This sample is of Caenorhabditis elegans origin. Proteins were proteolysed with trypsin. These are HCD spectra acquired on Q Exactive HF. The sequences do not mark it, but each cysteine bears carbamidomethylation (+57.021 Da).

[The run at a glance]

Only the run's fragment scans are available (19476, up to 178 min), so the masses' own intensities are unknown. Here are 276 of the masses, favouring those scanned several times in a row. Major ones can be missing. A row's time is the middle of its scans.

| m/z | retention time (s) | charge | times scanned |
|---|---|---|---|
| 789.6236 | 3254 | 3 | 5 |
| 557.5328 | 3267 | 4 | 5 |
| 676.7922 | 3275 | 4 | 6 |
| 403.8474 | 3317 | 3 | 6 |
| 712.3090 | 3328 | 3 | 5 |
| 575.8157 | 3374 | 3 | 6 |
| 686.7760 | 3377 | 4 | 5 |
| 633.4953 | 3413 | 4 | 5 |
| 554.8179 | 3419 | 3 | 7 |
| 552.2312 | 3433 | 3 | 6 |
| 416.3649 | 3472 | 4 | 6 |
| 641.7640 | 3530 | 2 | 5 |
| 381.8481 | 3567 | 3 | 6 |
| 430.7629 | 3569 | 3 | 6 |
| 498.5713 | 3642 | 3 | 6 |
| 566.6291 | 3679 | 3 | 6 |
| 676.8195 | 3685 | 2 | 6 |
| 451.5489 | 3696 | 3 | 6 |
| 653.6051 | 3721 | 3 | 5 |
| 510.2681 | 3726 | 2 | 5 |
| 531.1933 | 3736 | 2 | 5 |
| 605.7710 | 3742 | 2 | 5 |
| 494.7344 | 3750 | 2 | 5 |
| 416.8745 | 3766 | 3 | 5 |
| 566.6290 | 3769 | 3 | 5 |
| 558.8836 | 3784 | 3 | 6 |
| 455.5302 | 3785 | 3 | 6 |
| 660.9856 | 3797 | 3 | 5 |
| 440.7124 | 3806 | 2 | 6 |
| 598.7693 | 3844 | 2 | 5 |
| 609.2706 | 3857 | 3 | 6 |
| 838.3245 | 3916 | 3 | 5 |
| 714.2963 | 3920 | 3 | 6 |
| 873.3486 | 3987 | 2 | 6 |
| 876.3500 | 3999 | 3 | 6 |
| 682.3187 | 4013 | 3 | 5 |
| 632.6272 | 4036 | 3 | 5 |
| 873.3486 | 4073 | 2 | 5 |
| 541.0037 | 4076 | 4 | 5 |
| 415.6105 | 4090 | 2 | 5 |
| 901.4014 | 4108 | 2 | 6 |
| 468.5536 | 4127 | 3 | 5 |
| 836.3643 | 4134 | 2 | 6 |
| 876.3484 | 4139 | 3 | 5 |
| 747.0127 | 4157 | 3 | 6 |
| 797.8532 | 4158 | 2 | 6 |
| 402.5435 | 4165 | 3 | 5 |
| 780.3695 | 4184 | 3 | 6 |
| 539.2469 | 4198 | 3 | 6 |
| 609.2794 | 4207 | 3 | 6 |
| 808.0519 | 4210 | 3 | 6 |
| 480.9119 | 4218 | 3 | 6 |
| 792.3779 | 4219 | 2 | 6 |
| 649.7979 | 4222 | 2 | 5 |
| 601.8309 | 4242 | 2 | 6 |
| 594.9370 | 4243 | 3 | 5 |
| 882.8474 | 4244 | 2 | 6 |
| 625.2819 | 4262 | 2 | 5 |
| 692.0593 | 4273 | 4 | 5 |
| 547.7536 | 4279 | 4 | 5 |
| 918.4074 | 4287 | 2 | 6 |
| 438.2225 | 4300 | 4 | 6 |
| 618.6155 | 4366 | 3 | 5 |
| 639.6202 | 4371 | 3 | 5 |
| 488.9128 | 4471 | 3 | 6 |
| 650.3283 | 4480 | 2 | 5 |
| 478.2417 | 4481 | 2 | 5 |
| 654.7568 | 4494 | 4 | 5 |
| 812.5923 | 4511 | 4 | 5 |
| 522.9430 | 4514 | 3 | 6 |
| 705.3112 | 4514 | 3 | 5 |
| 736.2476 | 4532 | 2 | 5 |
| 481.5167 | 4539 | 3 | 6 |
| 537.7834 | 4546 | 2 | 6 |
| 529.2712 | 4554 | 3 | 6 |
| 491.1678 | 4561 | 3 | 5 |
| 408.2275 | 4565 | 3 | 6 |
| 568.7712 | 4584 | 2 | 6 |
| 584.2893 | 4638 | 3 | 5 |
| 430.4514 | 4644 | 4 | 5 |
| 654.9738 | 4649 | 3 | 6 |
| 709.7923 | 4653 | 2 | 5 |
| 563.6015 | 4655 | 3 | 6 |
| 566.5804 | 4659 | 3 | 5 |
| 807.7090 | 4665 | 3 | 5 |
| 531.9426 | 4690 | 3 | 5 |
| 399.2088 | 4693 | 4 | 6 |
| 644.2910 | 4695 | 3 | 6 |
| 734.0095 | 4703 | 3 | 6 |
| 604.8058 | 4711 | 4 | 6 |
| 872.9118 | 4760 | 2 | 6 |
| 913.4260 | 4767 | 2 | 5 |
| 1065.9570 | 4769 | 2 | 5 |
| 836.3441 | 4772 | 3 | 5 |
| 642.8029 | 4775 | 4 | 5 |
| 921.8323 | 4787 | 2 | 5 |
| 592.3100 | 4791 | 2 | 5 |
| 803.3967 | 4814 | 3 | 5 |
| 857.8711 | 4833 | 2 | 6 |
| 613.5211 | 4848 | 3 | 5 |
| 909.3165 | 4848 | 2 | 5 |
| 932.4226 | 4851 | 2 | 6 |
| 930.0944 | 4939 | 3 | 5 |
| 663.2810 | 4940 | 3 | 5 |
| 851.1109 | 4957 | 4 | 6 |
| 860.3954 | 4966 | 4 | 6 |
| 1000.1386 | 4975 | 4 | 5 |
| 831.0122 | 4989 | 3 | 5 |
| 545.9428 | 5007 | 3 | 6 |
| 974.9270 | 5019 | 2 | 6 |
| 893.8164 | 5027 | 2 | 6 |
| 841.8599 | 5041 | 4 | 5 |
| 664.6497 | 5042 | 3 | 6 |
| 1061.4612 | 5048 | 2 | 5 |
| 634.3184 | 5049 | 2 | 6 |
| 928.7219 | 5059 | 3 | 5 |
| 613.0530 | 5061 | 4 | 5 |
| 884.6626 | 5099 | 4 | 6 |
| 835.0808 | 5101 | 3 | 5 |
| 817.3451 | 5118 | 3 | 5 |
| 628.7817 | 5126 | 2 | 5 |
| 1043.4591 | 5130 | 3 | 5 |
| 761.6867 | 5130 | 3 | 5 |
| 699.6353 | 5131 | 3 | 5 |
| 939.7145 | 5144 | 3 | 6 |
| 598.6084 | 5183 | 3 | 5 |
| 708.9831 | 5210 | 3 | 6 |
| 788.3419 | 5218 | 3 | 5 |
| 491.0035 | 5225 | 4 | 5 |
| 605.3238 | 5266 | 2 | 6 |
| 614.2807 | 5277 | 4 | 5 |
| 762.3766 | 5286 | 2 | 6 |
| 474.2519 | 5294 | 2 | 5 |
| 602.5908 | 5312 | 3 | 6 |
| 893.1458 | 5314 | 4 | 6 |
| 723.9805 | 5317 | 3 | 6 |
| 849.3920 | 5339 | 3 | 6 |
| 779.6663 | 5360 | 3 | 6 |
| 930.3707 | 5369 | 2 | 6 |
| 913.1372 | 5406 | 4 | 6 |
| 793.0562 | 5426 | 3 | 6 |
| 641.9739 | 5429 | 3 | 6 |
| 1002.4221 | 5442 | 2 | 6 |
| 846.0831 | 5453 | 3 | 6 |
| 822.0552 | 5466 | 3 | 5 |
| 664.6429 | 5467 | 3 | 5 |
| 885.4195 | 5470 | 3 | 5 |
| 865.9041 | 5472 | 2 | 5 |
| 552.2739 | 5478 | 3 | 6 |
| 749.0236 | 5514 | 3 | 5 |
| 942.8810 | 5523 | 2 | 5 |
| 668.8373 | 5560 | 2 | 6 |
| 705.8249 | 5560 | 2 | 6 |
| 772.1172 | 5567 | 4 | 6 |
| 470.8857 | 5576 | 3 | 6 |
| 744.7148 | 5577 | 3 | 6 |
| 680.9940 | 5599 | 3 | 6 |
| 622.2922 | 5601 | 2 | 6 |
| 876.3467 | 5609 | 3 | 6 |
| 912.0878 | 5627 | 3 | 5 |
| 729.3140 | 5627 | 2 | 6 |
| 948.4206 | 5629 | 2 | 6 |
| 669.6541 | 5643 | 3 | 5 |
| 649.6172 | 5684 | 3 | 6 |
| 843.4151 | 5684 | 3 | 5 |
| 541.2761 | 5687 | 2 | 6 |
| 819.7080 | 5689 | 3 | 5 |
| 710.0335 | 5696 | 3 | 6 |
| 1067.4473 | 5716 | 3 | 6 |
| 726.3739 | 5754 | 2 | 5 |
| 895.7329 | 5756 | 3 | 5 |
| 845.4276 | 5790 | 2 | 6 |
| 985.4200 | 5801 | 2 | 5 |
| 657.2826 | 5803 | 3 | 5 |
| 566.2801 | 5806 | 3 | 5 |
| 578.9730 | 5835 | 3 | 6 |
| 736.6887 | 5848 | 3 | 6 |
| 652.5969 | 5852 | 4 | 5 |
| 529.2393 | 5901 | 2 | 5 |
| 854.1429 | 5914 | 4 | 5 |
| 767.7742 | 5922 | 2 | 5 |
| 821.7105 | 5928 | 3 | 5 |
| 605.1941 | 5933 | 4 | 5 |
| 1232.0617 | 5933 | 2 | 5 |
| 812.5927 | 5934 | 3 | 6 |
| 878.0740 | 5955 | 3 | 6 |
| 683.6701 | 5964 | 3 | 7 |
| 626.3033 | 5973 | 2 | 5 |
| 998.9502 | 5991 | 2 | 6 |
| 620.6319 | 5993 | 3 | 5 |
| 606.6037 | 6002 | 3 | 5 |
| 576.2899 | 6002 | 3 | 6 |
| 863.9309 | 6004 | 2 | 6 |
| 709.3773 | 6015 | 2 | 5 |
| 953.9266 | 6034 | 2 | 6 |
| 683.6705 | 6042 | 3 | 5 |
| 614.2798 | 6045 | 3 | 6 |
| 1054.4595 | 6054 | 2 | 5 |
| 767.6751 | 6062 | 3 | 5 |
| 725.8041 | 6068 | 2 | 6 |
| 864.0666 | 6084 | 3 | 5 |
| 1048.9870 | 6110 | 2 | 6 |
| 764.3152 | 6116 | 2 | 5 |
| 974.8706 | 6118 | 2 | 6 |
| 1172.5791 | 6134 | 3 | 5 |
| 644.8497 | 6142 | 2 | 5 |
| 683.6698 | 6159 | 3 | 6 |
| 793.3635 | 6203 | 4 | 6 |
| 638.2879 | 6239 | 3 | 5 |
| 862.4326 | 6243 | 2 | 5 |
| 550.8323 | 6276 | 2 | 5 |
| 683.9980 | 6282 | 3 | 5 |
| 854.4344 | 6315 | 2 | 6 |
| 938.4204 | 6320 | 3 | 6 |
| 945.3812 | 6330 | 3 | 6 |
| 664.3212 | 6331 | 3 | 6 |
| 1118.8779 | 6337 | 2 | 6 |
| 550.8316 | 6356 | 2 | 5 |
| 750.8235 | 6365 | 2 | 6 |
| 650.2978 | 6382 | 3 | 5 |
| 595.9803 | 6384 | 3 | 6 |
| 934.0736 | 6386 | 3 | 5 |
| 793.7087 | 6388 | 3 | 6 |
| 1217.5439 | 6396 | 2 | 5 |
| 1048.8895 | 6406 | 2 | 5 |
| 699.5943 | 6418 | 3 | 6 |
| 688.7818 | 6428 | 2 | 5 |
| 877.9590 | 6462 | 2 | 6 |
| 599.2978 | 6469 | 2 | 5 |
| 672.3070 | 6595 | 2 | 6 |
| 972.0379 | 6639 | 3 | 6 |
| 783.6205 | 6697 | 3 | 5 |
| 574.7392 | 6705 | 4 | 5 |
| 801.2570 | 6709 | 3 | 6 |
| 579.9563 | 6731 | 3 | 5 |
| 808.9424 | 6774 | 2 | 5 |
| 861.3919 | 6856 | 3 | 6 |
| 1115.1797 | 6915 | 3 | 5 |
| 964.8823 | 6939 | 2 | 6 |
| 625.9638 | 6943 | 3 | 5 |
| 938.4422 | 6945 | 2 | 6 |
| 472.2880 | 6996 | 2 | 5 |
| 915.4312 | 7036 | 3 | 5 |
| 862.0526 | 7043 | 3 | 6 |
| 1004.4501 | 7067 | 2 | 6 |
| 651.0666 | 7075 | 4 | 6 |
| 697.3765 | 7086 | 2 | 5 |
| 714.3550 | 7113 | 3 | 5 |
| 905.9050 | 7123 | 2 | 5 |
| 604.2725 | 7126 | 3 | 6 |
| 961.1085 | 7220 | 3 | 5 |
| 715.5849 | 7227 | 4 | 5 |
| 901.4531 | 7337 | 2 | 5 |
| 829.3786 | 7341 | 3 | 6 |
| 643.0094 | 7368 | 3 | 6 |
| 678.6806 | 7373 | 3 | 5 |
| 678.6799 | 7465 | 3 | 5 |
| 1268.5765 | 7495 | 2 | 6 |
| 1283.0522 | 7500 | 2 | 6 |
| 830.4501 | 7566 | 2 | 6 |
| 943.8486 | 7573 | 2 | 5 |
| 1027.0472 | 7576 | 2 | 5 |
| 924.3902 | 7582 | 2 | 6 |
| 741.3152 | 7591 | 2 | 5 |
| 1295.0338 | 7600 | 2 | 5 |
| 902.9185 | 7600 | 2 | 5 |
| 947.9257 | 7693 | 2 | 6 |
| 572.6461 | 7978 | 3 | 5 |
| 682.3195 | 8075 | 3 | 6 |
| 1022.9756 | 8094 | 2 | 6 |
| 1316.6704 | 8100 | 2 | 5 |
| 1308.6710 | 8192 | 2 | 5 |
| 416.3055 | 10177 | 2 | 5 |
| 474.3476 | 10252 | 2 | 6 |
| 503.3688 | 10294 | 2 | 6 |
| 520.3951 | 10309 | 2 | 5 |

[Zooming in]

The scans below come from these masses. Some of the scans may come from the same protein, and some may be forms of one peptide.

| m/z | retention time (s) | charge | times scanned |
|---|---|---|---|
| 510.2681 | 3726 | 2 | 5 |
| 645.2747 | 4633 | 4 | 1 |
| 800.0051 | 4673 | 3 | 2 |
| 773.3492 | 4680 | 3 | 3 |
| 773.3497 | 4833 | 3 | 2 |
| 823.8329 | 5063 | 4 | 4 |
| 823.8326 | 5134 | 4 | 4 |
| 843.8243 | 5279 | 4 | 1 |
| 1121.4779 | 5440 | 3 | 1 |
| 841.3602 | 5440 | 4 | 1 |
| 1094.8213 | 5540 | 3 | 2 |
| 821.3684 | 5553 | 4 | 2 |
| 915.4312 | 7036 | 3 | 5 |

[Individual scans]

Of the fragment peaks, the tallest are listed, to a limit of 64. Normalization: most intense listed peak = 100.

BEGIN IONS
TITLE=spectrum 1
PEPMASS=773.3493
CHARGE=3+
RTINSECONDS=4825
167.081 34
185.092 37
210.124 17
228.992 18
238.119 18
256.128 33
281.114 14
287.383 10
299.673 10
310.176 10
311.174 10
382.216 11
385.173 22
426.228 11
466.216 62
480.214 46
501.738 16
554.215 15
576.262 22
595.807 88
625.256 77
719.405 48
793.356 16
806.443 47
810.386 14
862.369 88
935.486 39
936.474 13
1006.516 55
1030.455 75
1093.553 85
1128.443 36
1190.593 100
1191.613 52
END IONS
Top candidate: VDSHDAPAS[Phospho]PAPSAESPIQAYK (near certain, 99%)
Protein: AO13 ankyrin (unc-44, Q17343)
Assigned peaks: 167.081 internal-PS-H2O, 185.092 internal-PS, 238.119 internal-APS-H2O, 256.128 internal-APS, 310.176 y2, 385.173 internal-PSAE, 480.214 b10-H3PO4++, 554.215 b5, 595.807 y11++, 625.256 b6, 719.405 y6, 793.356 b8, 806.443 y7, 862.369 b9-H3PO4, 935.486 y8, 1006.516 y9, 1030.455 b11-H3PO4, 1093.553 y10, 1128.443 b11, 1190.593 y11

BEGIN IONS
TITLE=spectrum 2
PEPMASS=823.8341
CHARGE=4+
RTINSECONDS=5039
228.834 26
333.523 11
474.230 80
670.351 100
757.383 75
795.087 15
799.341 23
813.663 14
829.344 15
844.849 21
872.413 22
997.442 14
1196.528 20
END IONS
Top candidate: SSVSHEDSPAAQYFHDNES[Phospho]DHDSPVPSDR (very likely, 85%)
Protein: AO13 ankyrin (unc-44, Q17343)
Assigned peaks: 474.230 y4, 670.351 y6, 757.383 y7, 799.341 parent-H3PO4++++, 829.344 b8, 844.849 y15-H3PO4++, 872.413 y8, 997.442 b10, 1196.528 b12

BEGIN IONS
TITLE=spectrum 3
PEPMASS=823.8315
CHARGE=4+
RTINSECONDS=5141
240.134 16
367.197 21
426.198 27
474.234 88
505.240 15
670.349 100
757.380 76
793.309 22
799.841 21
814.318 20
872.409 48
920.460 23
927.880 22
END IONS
Top candidate: SSVSHEDS[Phospho]PAAQYFHDNESDHDSPVPSDR (long shot, 30%); alternatively SS[Phospho]VSHEDSPAAQYFHDNESDHDSPVPSDR (long shot, 10%); alternatively SSVS[Phospho]HEDSPAAQYFHDNESDHDSPVPSDR (long shot, 10%); alternatively S[Phospho]SVSHEDSPAAQYFHDNESDHDSPVPSDR (long shot, 5%)
The peaks do not settle the modification site.
Protein: AO13 ankyrin (unc-44, Q17343), if the peptide is right
Assigned peaks, assuming the first: 240.134 internal-PAA, 474.234 y4, 505.240 y9++, 670.349 y6, 757.380 y7, 872.409 y8, 927.880 b17-H3PO4++

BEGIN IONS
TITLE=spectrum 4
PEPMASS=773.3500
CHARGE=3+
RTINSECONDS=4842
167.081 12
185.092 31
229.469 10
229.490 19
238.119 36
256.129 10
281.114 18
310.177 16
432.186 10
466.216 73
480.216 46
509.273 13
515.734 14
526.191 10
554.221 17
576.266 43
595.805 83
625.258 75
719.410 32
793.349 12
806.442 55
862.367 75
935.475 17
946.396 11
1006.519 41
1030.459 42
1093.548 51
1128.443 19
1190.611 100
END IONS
Same precursor as scan 1 and at about the same time. Recurring here: scan 1's y2, y6, y7, y8, y9, y10, y11 and y11++.
Top candidate: VDSHDAPAS[Phospho]PAPSAESPIQAYK (near certain, 99%)
Protein: AO13 ankyrin (unc-44, Q17343)
Assigned peaks: 167.081 internal-PS-H2O, 185.092 internal-PS, 238.119 internal-APS-H2O, 256.129 internal-APS, 310.177 y2, 480.216 b10-H3PO4++, 509.273 y4, 515.734 b11-H3PO4++, 554.221 b5, 595.805 y11++, 625.258 b6, 719.410 y6, 793.349 b8, 806.442 y7, 862.367 b9-H3PO4, 935.475 y8, 1006.519 y9, 1030.459 b11-H3PO4, 1093.548 y10, 1128.443 b11, 1190.611 y11

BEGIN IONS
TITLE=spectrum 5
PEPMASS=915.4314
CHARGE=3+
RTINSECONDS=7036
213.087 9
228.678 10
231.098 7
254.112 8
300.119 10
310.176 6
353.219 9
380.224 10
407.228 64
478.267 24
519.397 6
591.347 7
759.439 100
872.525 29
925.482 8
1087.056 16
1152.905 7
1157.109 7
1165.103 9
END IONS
Top candidate: ETSSS[Phospho]PVQSNRDEEFVLPAIAPYK (likely, 65%); alternatively ETS[Phospho]SSPVQSNRDEEFVLPAIAPYK (long shot, 10%); alternatively ETSS[Phospho]SPVQSNRDEEFVLPAIAPYK (long shot, 10%)
The peaks do not settle the modification site.
Protein: AO13 ankyrin (unc-44, Q17343)
Assigned peaks, assuming the first: 213.087 b2-H2O, 231.098 b2, 300.119 b3-H2O, 310.176 y2, 353.219 internal-PAIA, 380.224 y7++, 407.228 y3, 478.267 y4, 591.347 y5, 759.439 y7, 872.525 y8, 1165.103 y21-H3PO4++

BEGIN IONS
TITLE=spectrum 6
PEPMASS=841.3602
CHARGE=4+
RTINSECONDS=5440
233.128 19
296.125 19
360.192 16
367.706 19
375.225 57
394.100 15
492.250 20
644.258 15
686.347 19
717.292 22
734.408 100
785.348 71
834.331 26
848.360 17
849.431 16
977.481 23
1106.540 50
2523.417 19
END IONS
Top candidate: SRS[Phospho]PSEHDISEQYAPES[Phospho]PVEQDPYVVEK (toss-up, 50%); alternatively SRSPS[Phospho]EHDISEQYAPES[Phospho]PVEQDPYVVEK (long shot, 15%); alternatively SRSPSEHDIS[Phospho]EQYAPES[Phospho]PVEQDPYVVEK (long shot, 15%); alternatively S[Phospho]RSPSEHDISEQYAPES[Phospho]PVEQDPYVVEK (long shot, 10%)
The peaks do not settle the modification site.
Protein: AO13 ankyrin (unc-44, Q17343)
Assigned peaks, assuming the first: 360.192 internal-PYV, 367.706 y6++, 375.225 y3, 394.100 internal-PES[Phospho], 644.258 b11-H2O++, 686.347 y12-H3PO4++, 717.292 b12++, 734.408 y6, 785.348 b14-H3PO4++, 834.331 b14++, 849.431 y7, 977.481 y8, 1106.540 y9

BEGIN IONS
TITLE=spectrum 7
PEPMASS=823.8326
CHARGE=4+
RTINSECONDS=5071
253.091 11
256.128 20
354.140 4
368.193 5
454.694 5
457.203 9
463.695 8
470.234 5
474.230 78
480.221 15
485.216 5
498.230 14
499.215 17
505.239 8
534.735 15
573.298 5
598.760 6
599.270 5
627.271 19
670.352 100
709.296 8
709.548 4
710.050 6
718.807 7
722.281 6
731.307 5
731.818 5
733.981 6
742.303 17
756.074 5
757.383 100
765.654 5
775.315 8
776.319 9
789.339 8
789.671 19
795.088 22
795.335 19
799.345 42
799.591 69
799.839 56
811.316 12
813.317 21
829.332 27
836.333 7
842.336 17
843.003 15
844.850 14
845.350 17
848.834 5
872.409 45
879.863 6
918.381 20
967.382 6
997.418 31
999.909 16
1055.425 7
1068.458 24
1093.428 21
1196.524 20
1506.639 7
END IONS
Same precursor as scan 2. The peaks in common include that scan's b8, b12, y4, y6, y7 and y8.
Top candidate: SSVSHEDSPAAQYFHDNES[Phospho]DHDSPVPSDR (near certain, 99%)
Protein: AO13 ankyrin (unc-44, Q17343)
Assigned peaks: 253.091 internal-HD, 256.128 b3-H2O, 354.140 internal-SHE, 368.193 internal-PAAQ, 454.694 b9-H2O++, 457.203 y4-NH3, 463.695 b9++, 470.234 a5, 474.230 y4, 480.221 b5-H2O, 498.230 b5, 499.215 b10++, 505.239 y9++, 534.735 b11++, 573.298 y5, 598.760 b12++, 627.271 b6, 670.352 y6, 718.807 y13-H3PO4++, 742.303 b7, 757.383 y7, 776.319 y14-H3PO4++, 799.345 parent-H3PO4++++, 799.591 parent-H3PO4++++ isotope, 799.839 parent-H3PO4++++ 2nd isotope, 811.316 b8-H2O, 829.332 b8, 844.850 y15-H3PO4++, 845.350 y15-H3PO4++ isotope, 872.409 y8, 879.863 b16++, 918.381 y16-H3PO4++, 997.418 b10, 999.909 y17-H3PO4++, 1068.458 b11, 1093.428 b20-H3PO4++, 1196.524 b12, 1506.639 b14

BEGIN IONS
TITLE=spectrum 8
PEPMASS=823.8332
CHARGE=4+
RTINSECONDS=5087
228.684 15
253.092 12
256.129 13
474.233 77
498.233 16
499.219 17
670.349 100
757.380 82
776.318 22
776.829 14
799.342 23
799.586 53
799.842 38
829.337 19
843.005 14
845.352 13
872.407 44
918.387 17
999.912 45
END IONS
The same precursor as scan 7 and at about the same time. Recurring here: that scan's b5, b8, b10++, y4, y6, y7 and y8.
Top candidate: SSVSHEDSPAAQYFHDNES[Phospho]DHDSPVPSDR (very likely, 85%)
Protein: AO13 ankyrin (unc-44, Q17343)
Assigned peaks: 256.129 b3-H2O, 474.233 y4, 498.233 b5, 499.219 b10++, 670.349 y6, 757.380 y7, 776.318 y14-H3PO4++, 799.342 parent-H3PO4++++, 829.337 b8, 872.407 y8, 918.387 y16-H3PO4++, 999.912 y17-H3PO4++

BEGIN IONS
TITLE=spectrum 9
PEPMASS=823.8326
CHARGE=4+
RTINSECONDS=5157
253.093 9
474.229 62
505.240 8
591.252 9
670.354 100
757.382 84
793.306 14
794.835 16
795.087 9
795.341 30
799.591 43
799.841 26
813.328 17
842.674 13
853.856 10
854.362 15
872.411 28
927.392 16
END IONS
Top candidate: SSVSHEDS[Phospho]PAAQYFHDNESDHDSPVPSDR (toss-up, 50%); alternatively SS[Phospho]VSHEDSPAAQYFHDNESDHDSPVPSDR (long shot, 15%); alternatively SSVS[Phospho]HEDSPAAQYFHDNESDHDSPVPSDR (long shot, 15%); alternatively S[Phospho]SVSHEDSPAAQYFHDNESDHDSPVPSDR (long shot, 10%)
The peaks do not settle the modification site.
Protein: AO13 ankyrin (unc-44, Q17343)
Assigned peaks, assuming the first: 253.093 internal-HD, 474.229 y4, 505.240 y9++, 670.354 y6, 757.382 y7, 795.341 y21+++, 853.856 y15++, 854.362 y15++ isotope, 872.411 y8, 927.392 y16++

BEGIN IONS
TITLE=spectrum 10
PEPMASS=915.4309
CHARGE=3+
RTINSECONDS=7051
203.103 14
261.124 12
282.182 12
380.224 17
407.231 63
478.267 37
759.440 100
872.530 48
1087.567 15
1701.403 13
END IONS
Top candidate: ETSSS[Phospho]PVQSNRDEEFVLPAIAPYK (long shot, 30%); alternatively ETSS[Phospho]SPVQSNRDEEFVLPAIAPYK (long shot, 10%); alternatively ETS[Phospho]SSPVQSNRDEEFVLPAIAPYK (long shot, 10%); alternatively ETSSSPVQS[Phospho]NRDEEFVLPAIAPYK (long shot, 5%)
The peaks do not settle the modification site.
Protein: AO13 ankyrin (unc-44, Q17343), if the peptide is right
Assigned peaks, assuming the first: 203.103 a2, 261.124 internal-PY, 282.182 internal-LPA, 380.224 y7++, 407.231 y3, 478.267 y4, 759.440 y7, 872.530 y8

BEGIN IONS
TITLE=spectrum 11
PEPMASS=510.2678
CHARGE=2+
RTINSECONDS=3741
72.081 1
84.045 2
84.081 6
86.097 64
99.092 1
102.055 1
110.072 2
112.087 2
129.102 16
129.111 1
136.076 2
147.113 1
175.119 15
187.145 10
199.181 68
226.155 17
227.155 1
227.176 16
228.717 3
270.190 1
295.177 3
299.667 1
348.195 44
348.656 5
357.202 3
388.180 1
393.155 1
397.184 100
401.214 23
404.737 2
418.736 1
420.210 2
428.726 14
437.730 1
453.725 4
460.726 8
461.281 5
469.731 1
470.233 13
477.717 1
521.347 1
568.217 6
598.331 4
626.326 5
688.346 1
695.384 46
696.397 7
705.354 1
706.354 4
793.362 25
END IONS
Top candidate: LLPKS[Phospho]PER (near certain, 99%)
Protein: AO13 ankyrin (unc-44, Q17343)
Assigned peaks: 84.045 E-H2O immonium, 84.081 K-NH3 immonium, 86.097 L/I immonium, 102.055 E immonium, 112.087 R-NH3 immonium, 175.119 y1, 199.181 a2, 226.155 internal-PK, 227.176 b2, 299.667 y5-H3PO4++, 348.195 y6-H3PO4++, 348.656 y5++, 388.180 y6-H2O++, 393.155 internal-PKS[Phospho], 397.184 y6++, 401.214 y3, 404.737 y7-H3PO4++, 453.725 y7++, 461.281 parent-H3PO4++, 470.233 y4-H3PO4, 521.347 b5-H3PO4, 568.217 y4, 598.331 y5-H3PO4, 695.384 y6-H3PO4, 793.362 y6

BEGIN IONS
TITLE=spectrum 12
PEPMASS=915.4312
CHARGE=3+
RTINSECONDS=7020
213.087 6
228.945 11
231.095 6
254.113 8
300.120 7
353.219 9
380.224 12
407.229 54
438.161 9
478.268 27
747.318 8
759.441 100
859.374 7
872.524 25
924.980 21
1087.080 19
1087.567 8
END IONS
Top candidate: ETSSS[Phospho]PVQSNRDEEFVLPAIAPYK (toss-up, 55%); alternatively ETS[Phospho]SSPVQSNRDEEFVLPAIAPYK (long shot, 15%); alternatively ETSS[Phospho]SPVQSNRDEEFVLPAIAPYK (long shot, 10%); alternatively ET[Phospho]SSSPVQSNRDEEFVLPAIAPYK (long shot, 5%)
The peaks do not settle the modification site.
Protein: AO13 ankyrin (unc-44, Q17343)
Assigned peaks, assuming the first: 213.087 b2-H2O, 231.095 b2, 300.120 b3-H2O, 353.219 internal-PAIA, 380.224 y7++, 407.229 y3, 478.268 y4, 759.441 y7, 872.524 y8, 924.980 y16++, 1087.080 y19++

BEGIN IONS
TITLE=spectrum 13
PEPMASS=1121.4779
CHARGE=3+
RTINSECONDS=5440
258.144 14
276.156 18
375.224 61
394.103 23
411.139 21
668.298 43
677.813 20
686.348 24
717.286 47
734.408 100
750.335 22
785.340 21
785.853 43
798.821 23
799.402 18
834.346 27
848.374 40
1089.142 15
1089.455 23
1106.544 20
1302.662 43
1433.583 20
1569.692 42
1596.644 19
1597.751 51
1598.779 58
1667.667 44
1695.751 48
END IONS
Top candidate: SRS[Phospho]PSEHDISEQYAPES[Phospho]PVEQDPYVVEK (likely, 65%); alternatively SRSPS[Phospho]EHDISEQYAPES[Phospho]PVEQDPYVVEK (long shot, 10%); alternatively SRSPSEHDIS[Phospho]EQYAPES[Phospho]PVEQDPYVVEK (long shot, 5%); alternatively S[Phospho]RSPSEHDISEQYAPES[Phospho]PVEQDPYVVEK (long shot, 5%)
The peaks do not settle the modification site.
Protein: AO13 ankyrin (unc-44, Q17343)
Assigned peaks, assuming the first: 258.144 y2-H2O, 276.156 y2, 375.224 y3, 394.103 internal-PES[Phospho], 411.139 b3, 668.298 b12-H3PO4++, 686.348 y12-H3PO4++, 717.286 b12++, 734.408 y6, 785.340 b14-H3PO4++, 798.821 b13++, 799.402 y14-H3PO4++, 834.346 b14++, 848.374 y14++, 1089.455 b9, 1106.544 y9, 1302.662 y11, 1433.583 b12, 1569.692 b14-H3PO4, 1596.644 b13, 1597.751 y14-H3PO4, 1667.667 b14, 1695.751 y14

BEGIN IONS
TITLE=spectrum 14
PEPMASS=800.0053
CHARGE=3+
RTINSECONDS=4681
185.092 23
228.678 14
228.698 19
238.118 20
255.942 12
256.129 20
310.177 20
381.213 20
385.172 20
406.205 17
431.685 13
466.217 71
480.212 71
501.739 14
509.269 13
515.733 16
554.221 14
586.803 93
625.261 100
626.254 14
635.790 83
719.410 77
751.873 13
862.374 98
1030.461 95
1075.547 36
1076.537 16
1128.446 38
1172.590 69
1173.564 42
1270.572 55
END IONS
Against scan 4, the neutral mass is about 79.97 Da heavier. Shared peaks include that scan's b5, b6, b11, y2, y4 and y6. Moved by the same mass, divided by the ion's charge: that scan's y11 to 1270.572, y11++ to 635.790.
Top candidate: VDSHDAPAS[Phospho]PAPSAES[Phospho]PIQAYK (very likely, 90%)
Protein: AO13 ankyrin (unc-44, Q17343)
Assigned peaks: 185.092 internal-PS, 238.118 internal-APS-H2O, 256.129 internal-APS, 310.177 y2, 381.213 y3, 385.172 internal-PSAE, 431.685 b9-H3PO4++, 480.212 b10-H3PO4++, 509.269 y4, 515.733 b11-H3PO4++, 554.221 b5, 586.803 y11-H3PO4++, 625.261 b6, 635.790 y11++, 719.410 y6, 862.374 b9-H3PO4, 1030.461 b11-H3PO4, 1075.547 y10-H3PO4, 1128.446 b11, 1172.590 y11-H3PO4, 1270.572 y11

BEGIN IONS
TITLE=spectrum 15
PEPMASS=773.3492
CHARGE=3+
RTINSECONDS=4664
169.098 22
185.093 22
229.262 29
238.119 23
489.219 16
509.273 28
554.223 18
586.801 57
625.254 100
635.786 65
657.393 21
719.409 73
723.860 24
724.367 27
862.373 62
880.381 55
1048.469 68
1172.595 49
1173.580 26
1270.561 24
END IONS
The same precursor as scan 1, but 3 min earlier. A modification may sit on another residue here, which would move the fragments between the two sites. The peaks in common include that scan's b5, b6 and y6.
Top candidate: VDSHDAPASPAPSAES[Phospho]PIQAYK (very likely, 85%)
Protein: AO13 ankyrin (unc-44, Q17343)
Assigned peaks: 169.098 internal-AP, 185.093 internal-SP, 489.219 b10++, 509.273 y4, 554.223 b5, 586.801 y11-H3PO4++, 625.254 b6, 635.786 y11++, 719.409 y6, 862.373 b9-H2O, 880.381 b9, 1048.469 b11, 1172.595 y11-H3PO4, 1270.561 y11

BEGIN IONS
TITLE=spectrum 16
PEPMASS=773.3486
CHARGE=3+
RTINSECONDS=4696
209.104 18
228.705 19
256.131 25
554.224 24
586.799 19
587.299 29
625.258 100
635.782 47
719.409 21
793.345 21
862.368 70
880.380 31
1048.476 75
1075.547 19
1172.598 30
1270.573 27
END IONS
Same precursor as scan 15. The peaks in common include scan 15's b5, b6, b9, b11, y6, y11 and y11++.
Top candidate: VDSHDAPASPAPSAES[Phospho]PIQAYK (very likely, 85%)
Protein: AO13 ankyrin (unc-44, Q17343)
Assigned peaks: 256.131 internal-PAS, 554.224 b5, 586.799 y11-H3PO4++, 625.258 b6, 635.782 y11++, 719.409 y6, 793.345 b8, 862.368 b9-H2O, 880.380 b9, 1048.476 b11, 1075.547 y10-H3PO4, 1172.598 y11-H3PO4, 1270.573 y11

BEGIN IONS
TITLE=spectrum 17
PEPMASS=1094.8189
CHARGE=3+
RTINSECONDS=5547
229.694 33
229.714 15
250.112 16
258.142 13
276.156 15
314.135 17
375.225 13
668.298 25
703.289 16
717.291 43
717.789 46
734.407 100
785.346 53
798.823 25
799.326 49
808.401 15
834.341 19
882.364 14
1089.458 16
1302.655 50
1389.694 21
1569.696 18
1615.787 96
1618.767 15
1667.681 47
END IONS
Top candidate: SRS[Phospho]PSEHDISEQYAPESPVEQDPYVVEK (toss-up, 55%); alternatively SRSPS[Phospho]EHDISEQYAPESPVEQDPYVVEK (long shot, 15%); alternatively SRSPSEHDIS[Phospho]EQYAPESPVEQDPYVVEK (long shot, 10%); alternatively S[Phospho]RSPSEHDISEQYAPESPVEQDPYVVEK (long shot, 5%)
The peaks do not settle the modification site.
Protein: AO13 ankyrin (unc-44, Q17343)
Assigned peaks, assuming the first: 258.142 y2-H2O, 276.156 y2, 314.135 internal-PSE, 375.225 y3, 668.298 b12-H3PO4++, 717.291 b12++, 717.789 b12++ isotope, 734.407 y6, 785.346 b14-H3PO4++, 798.823 b13++, 808.401 y14++, 834.341 b14++, 1302.655 y11, 1389.694 y12, 1569.696 b14-H3PO4, 1615.787 y14, 1667.681 b14

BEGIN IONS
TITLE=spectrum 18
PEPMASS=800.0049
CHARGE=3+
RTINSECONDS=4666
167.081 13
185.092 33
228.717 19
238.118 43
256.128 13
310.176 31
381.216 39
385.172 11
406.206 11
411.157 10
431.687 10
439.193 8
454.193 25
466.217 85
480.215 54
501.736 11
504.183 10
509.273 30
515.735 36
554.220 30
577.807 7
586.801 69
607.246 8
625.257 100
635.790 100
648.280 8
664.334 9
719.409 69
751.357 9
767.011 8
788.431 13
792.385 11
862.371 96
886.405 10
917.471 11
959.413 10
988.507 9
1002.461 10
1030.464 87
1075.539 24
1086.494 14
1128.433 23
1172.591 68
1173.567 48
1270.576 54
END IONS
The same precursor as scan 14 and at about the same time. Recurring here: that scan's b6, b11, y2, y3, y4, y6, y11 and y11++.
Top candidate: VDSHDAPAS[Phospho]PAPSAES[Phospho]PIQAYK (near certain, 99%)
Protein: AO13 ankyrin (unc-44, Q17343)
Assigned peaks: 167.081 internal-PS-H2O, 185.092 internal-PS, 238.118 internal-APS-H2O, 256.128 internal-APS, 310.176 y2, 381.216 y3, 385.172 internal-PSAE, 431.687 b9-H3PO4++, 439.193 b4, 480.215 b10-H3PO4++, 504.183 internal-PAS[Phospho]PA, 509.273 y4, 515.735 b11-H3PO4++, 554.220 b5, 586.801 y11-H3PO4++, 607.246 b6-H2O, 625.257 b6, 635.790 y11++, 719.409 y6, 788.431 y7-H3PO4, 862.371 b9-H3PO4, 886.405 y7, 917.471 y8-H3PO4, 959.413 b10-H3PO4, 988.507 y9-H3PO4, 1030.464 b11-H3PO4, 1075.539 y10-H3PO4, 1086.494 y9, 1128.433 b11, 1172.591 y11-H3PO4, 1270.576 y11

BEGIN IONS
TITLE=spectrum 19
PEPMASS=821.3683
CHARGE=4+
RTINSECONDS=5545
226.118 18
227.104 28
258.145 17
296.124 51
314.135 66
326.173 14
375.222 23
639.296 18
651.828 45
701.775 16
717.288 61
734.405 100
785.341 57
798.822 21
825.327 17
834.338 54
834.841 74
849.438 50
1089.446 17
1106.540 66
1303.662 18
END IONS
Top candidate: SRS[Phospho]PSEHDISEQYAPESPVEQDPYVVEK (toss-up, 60%); alternatively SRSPS[Phospho]EHDISEQYAPESPVEQDPYVVEK (long shot, 20%); alternatively SRSPSEHDIS[Phospho]EQYAPESPVEQDPYVVEK (long shot, 10%)
The peaks do not settle the modification site.
Protein: AO13 ankyrin (unc-44, Q17343)
Assigned peaks, assuming the first: 227.104 internal-PE, 258.145 y2-H2O, 296.124 internal-PSE-H2O, 314.135 internal-PSE, 326.173 internal-PVE, 375.222 y3, 639.296 internal-PESPVE, 651.828 y11++, 717.288 b12++, 734.405 y6, 785.341 b14-H3PO4++, 798.822 b13++, 825.327 b14-H2O++, 834.338 b14++, 834.841 b14++ isotope, 849.438 y7, 1089.446 b9, 1106.540 y9

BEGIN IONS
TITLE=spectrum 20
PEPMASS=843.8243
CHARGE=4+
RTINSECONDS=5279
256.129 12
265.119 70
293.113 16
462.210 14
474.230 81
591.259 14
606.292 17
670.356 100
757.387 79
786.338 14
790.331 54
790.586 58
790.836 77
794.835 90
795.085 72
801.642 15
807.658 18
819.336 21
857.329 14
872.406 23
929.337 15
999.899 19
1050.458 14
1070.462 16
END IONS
Top candidate: SSVSHEDS[Phospho]PAAQYFHDNES[Phospho]DHDSPVPSDR (long shot, 30%); alternatively SSVSHEDS[Phospho]PAAQY[Phospho]FHDNESDHDSPVPSDR (long shot, 5%)
The peaks do not settle the modification site.
Protein: AO13 ankyrin (unc-44, Q17343), if the peptide is right
Assigned peaks, assuming the first: 256.129 b3-H2O, 474.230 y4, 670.356 y6, 757.387 y7, 819.336 parent-H3PO4++++, 872.406 y8, 999.899 y17-H3PO4++, 1050.458 b11-H3PO4

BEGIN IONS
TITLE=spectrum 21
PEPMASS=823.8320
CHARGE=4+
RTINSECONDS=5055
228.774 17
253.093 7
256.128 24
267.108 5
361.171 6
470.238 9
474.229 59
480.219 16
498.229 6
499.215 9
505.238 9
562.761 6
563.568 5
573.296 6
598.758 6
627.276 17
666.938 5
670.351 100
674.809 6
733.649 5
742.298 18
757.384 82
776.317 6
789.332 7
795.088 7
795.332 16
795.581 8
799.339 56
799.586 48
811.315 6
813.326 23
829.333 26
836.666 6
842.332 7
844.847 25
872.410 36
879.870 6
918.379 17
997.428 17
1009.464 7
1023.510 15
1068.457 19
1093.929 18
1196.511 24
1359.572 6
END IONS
The same precursor as scan 7 and at about the same time. The peaks in common include scan 7's b12++, b16++, y4, y5, y6, y7, y8 and y9++.
Top candidate: SSVSHEDSPAAQYFHDNES[Phospho]DHDSPVPSDR (near certain, 99%)
Protein: AO13 ankyrin (unc-44, Q17343)
Assigned peaks: 253.093 internal-HD, 256.128 b3-H2O, 267.108 internal-HE, 361.171 b4, 470.238 a5, 474.229 y4, 480.219 b5-H2O, 498.229 b5, 499.215 b10++, 505.238 y9++, 573.296 y5, 598.758 b12++, 627.276 b6, 670.351 y6, 742.298 b7, 757.384 y7, 776.317 y14-H3PO4++, 799.339 parent-H3PO4++++, 799.586 parent-H3PO4++++ isotope, 811.315 b8-H2O, 829.333 b8, 844.847 y15-H3PO4++, 872.410 y8, 879.870 b16++, 918.379 y16-H3PO4++, 997.428 b10, 1009.464 y9, 1068.457 b11, 1196.511 b12, 1359.572 b13

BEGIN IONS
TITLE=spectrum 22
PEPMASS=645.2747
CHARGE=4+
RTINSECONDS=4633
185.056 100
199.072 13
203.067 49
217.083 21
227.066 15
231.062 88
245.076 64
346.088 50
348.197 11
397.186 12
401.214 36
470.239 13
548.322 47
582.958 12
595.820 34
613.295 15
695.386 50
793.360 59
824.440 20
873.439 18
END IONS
Relative to scan 11, this peptide measures about 1558.55 Da heavier. Shared peaks include that scan's y3, y6 and y6++.
Top candidate: DDDEDENPDEQEKLLPKS[Phospho]PER (very likely, 90%)
Protein: AO13 ankyrin (unc-44, Q17343)
Assigned peaks: 203.067 a2, 217.083 internal-DE-CO, 227.066 internal-DE-H2O, 231.062 b2, 245.076 internal-DE, 346.088 b3, 348.197 y6-H3PO4++, 397.186 y6++, 401.214 y3, 470.239 y4-H3PO4, 695.386 y6-H3PO4, 793.360 y6, 824.440 y14-H3PO4++, 873.439 y14++

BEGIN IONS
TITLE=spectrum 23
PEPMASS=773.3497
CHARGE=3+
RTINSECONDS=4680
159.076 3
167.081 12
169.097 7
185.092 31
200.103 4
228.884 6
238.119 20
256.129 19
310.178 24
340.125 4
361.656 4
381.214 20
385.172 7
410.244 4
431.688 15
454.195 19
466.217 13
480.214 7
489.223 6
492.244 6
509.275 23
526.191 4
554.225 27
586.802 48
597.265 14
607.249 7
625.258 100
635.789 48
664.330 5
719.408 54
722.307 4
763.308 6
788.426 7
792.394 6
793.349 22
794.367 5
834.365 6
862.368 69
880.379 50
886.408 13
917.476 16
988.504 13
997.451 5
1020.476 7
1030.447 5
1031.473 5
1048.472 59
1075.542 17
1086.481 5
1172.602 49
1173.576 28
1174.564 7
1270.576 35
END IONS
Same precursor as scan 4, but 3 min earlier. A modification may sit on another residue here, which would move the fragments between the two sites. Shared peaks include scan 4's b5, b6, b8, y2, y4 and y6.
Top candidate: VDSHDAPASPAPSAES[Phospho]PIQAYK (near certain, 99%)
Protein: AO13 ankyrin (unc-44, Q17343)
Assigned peaks: 159.076 internal-AS, 167.081 internal-SP-H2O, 169.097 internal-AP, 185.092 internal-SP, 200.103 internal-QA, 238.119 internal-PAS-H2O, 256.129 internal-PAS, 310.178 y2, 340.125 internal-DSH, 361.656 b7++, 381.214 y3, 385.172 internal-PSAE, 431.688 b9-H2O++, 480.214 b10-H2O++, 489.223 b10++, 492.244 y4-NH3, 509.275 y4, 554.225 b5, 586.802 y11-H3PO4++, 597.265 a6, 607.249 b6-H2O, 625.258 b6, 635.789 y11++, 719.408 y6, 722.307 b7, 788.426 y7-H3PO4, 793.349 b8, 862.368 b9-H2O, 880.379 b9, 886.408 y7, 917.476 y8-H3PO4, 988.504 y9-H3PO4, 997.451 y8-H2O, 1020.476 a11, 1030.447 b11-H2O, 1048.472 b11, 1075.542 y10-H3PO4, 1086.481 y9, 1172.602 y11-H3PO4, 1270.576 y11

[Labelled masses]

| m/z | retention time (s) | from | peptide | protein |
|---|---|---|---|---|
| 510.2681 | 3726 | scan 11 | LLPKS[Phospho]PER | unc-44 |
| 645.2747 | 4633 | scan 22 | DDDEDENPDEQEKLLPKS[Phospho]PER | unc-44 |
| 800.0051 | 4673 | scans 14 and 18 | VDSHDAPAS[Phospho]PAPSAES[Phospho]PIQAYK | unc-44 |
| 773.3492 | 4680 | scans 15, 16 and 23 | VDSHDAPASPAPSAES[Phospho]PIQAYK | unc-44 |
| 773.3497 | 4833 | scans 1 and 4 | VDSHDAPAS[Phospho]PAPSAESPIQAYK | unc-44 |
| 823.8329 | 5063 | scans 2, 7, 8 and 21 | SSVSHEDSPAAQYFHDNES[Phospho]DHDSPVPSDR | unc-44 |
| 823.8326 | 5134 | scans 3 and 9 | SSVSHEDS[Phospho]PAAQYFHDNESDHDSPVPSDR (site uncertain) | unc-44 |
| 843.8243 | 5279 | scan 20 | SSVSHEDS[Phospho]PAAQYFHDNES[Phospho]DHDSPVPSDR (only a guess) | unc-44, if the peptide is right |
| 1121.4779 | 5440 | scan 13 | SRS[Phospho]PSEHDISEQYAPES[Phospho]PVEQDPYVVEK (site uncertain) | unc-44 |
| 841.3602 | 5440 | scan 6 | SRS[Phospho]PSEHDISEQYAPES[Phospho]PVEQDPYVVEK (site uncertain) | unc-44 |
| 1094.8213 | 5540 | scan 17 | SRS[Phospho]PSEHDISEQYAPESPVEQDPYVVEK (site uncertain) | unc-44 |
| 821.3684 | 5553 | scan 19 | SRS[Phospho]PSEHDISEQYAPESPVEQDPYVVEK (site uncertain) | unc-44 |
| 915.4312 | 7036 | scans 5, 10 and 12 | ETSSS[Phospho]PVQSNRDEEFVLPAIAPYK (site uncertain) | unc-44 |

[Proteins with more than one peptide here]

- Scans 1, 2, 4, 5, 6, 7, 8, 9, 11, 12, 13, 14, 15, 16, 17, 18, 19, 21, 22 and 23: 6 peptides of AO13 ankyrin (unc-44, Q17343). These scans cover residues 4309-4332, 4340-4361, 4378-4406, 4468-4488 and 4546-4573 of its 6994 residues. Scans 3, 10 and 20 may belong here too.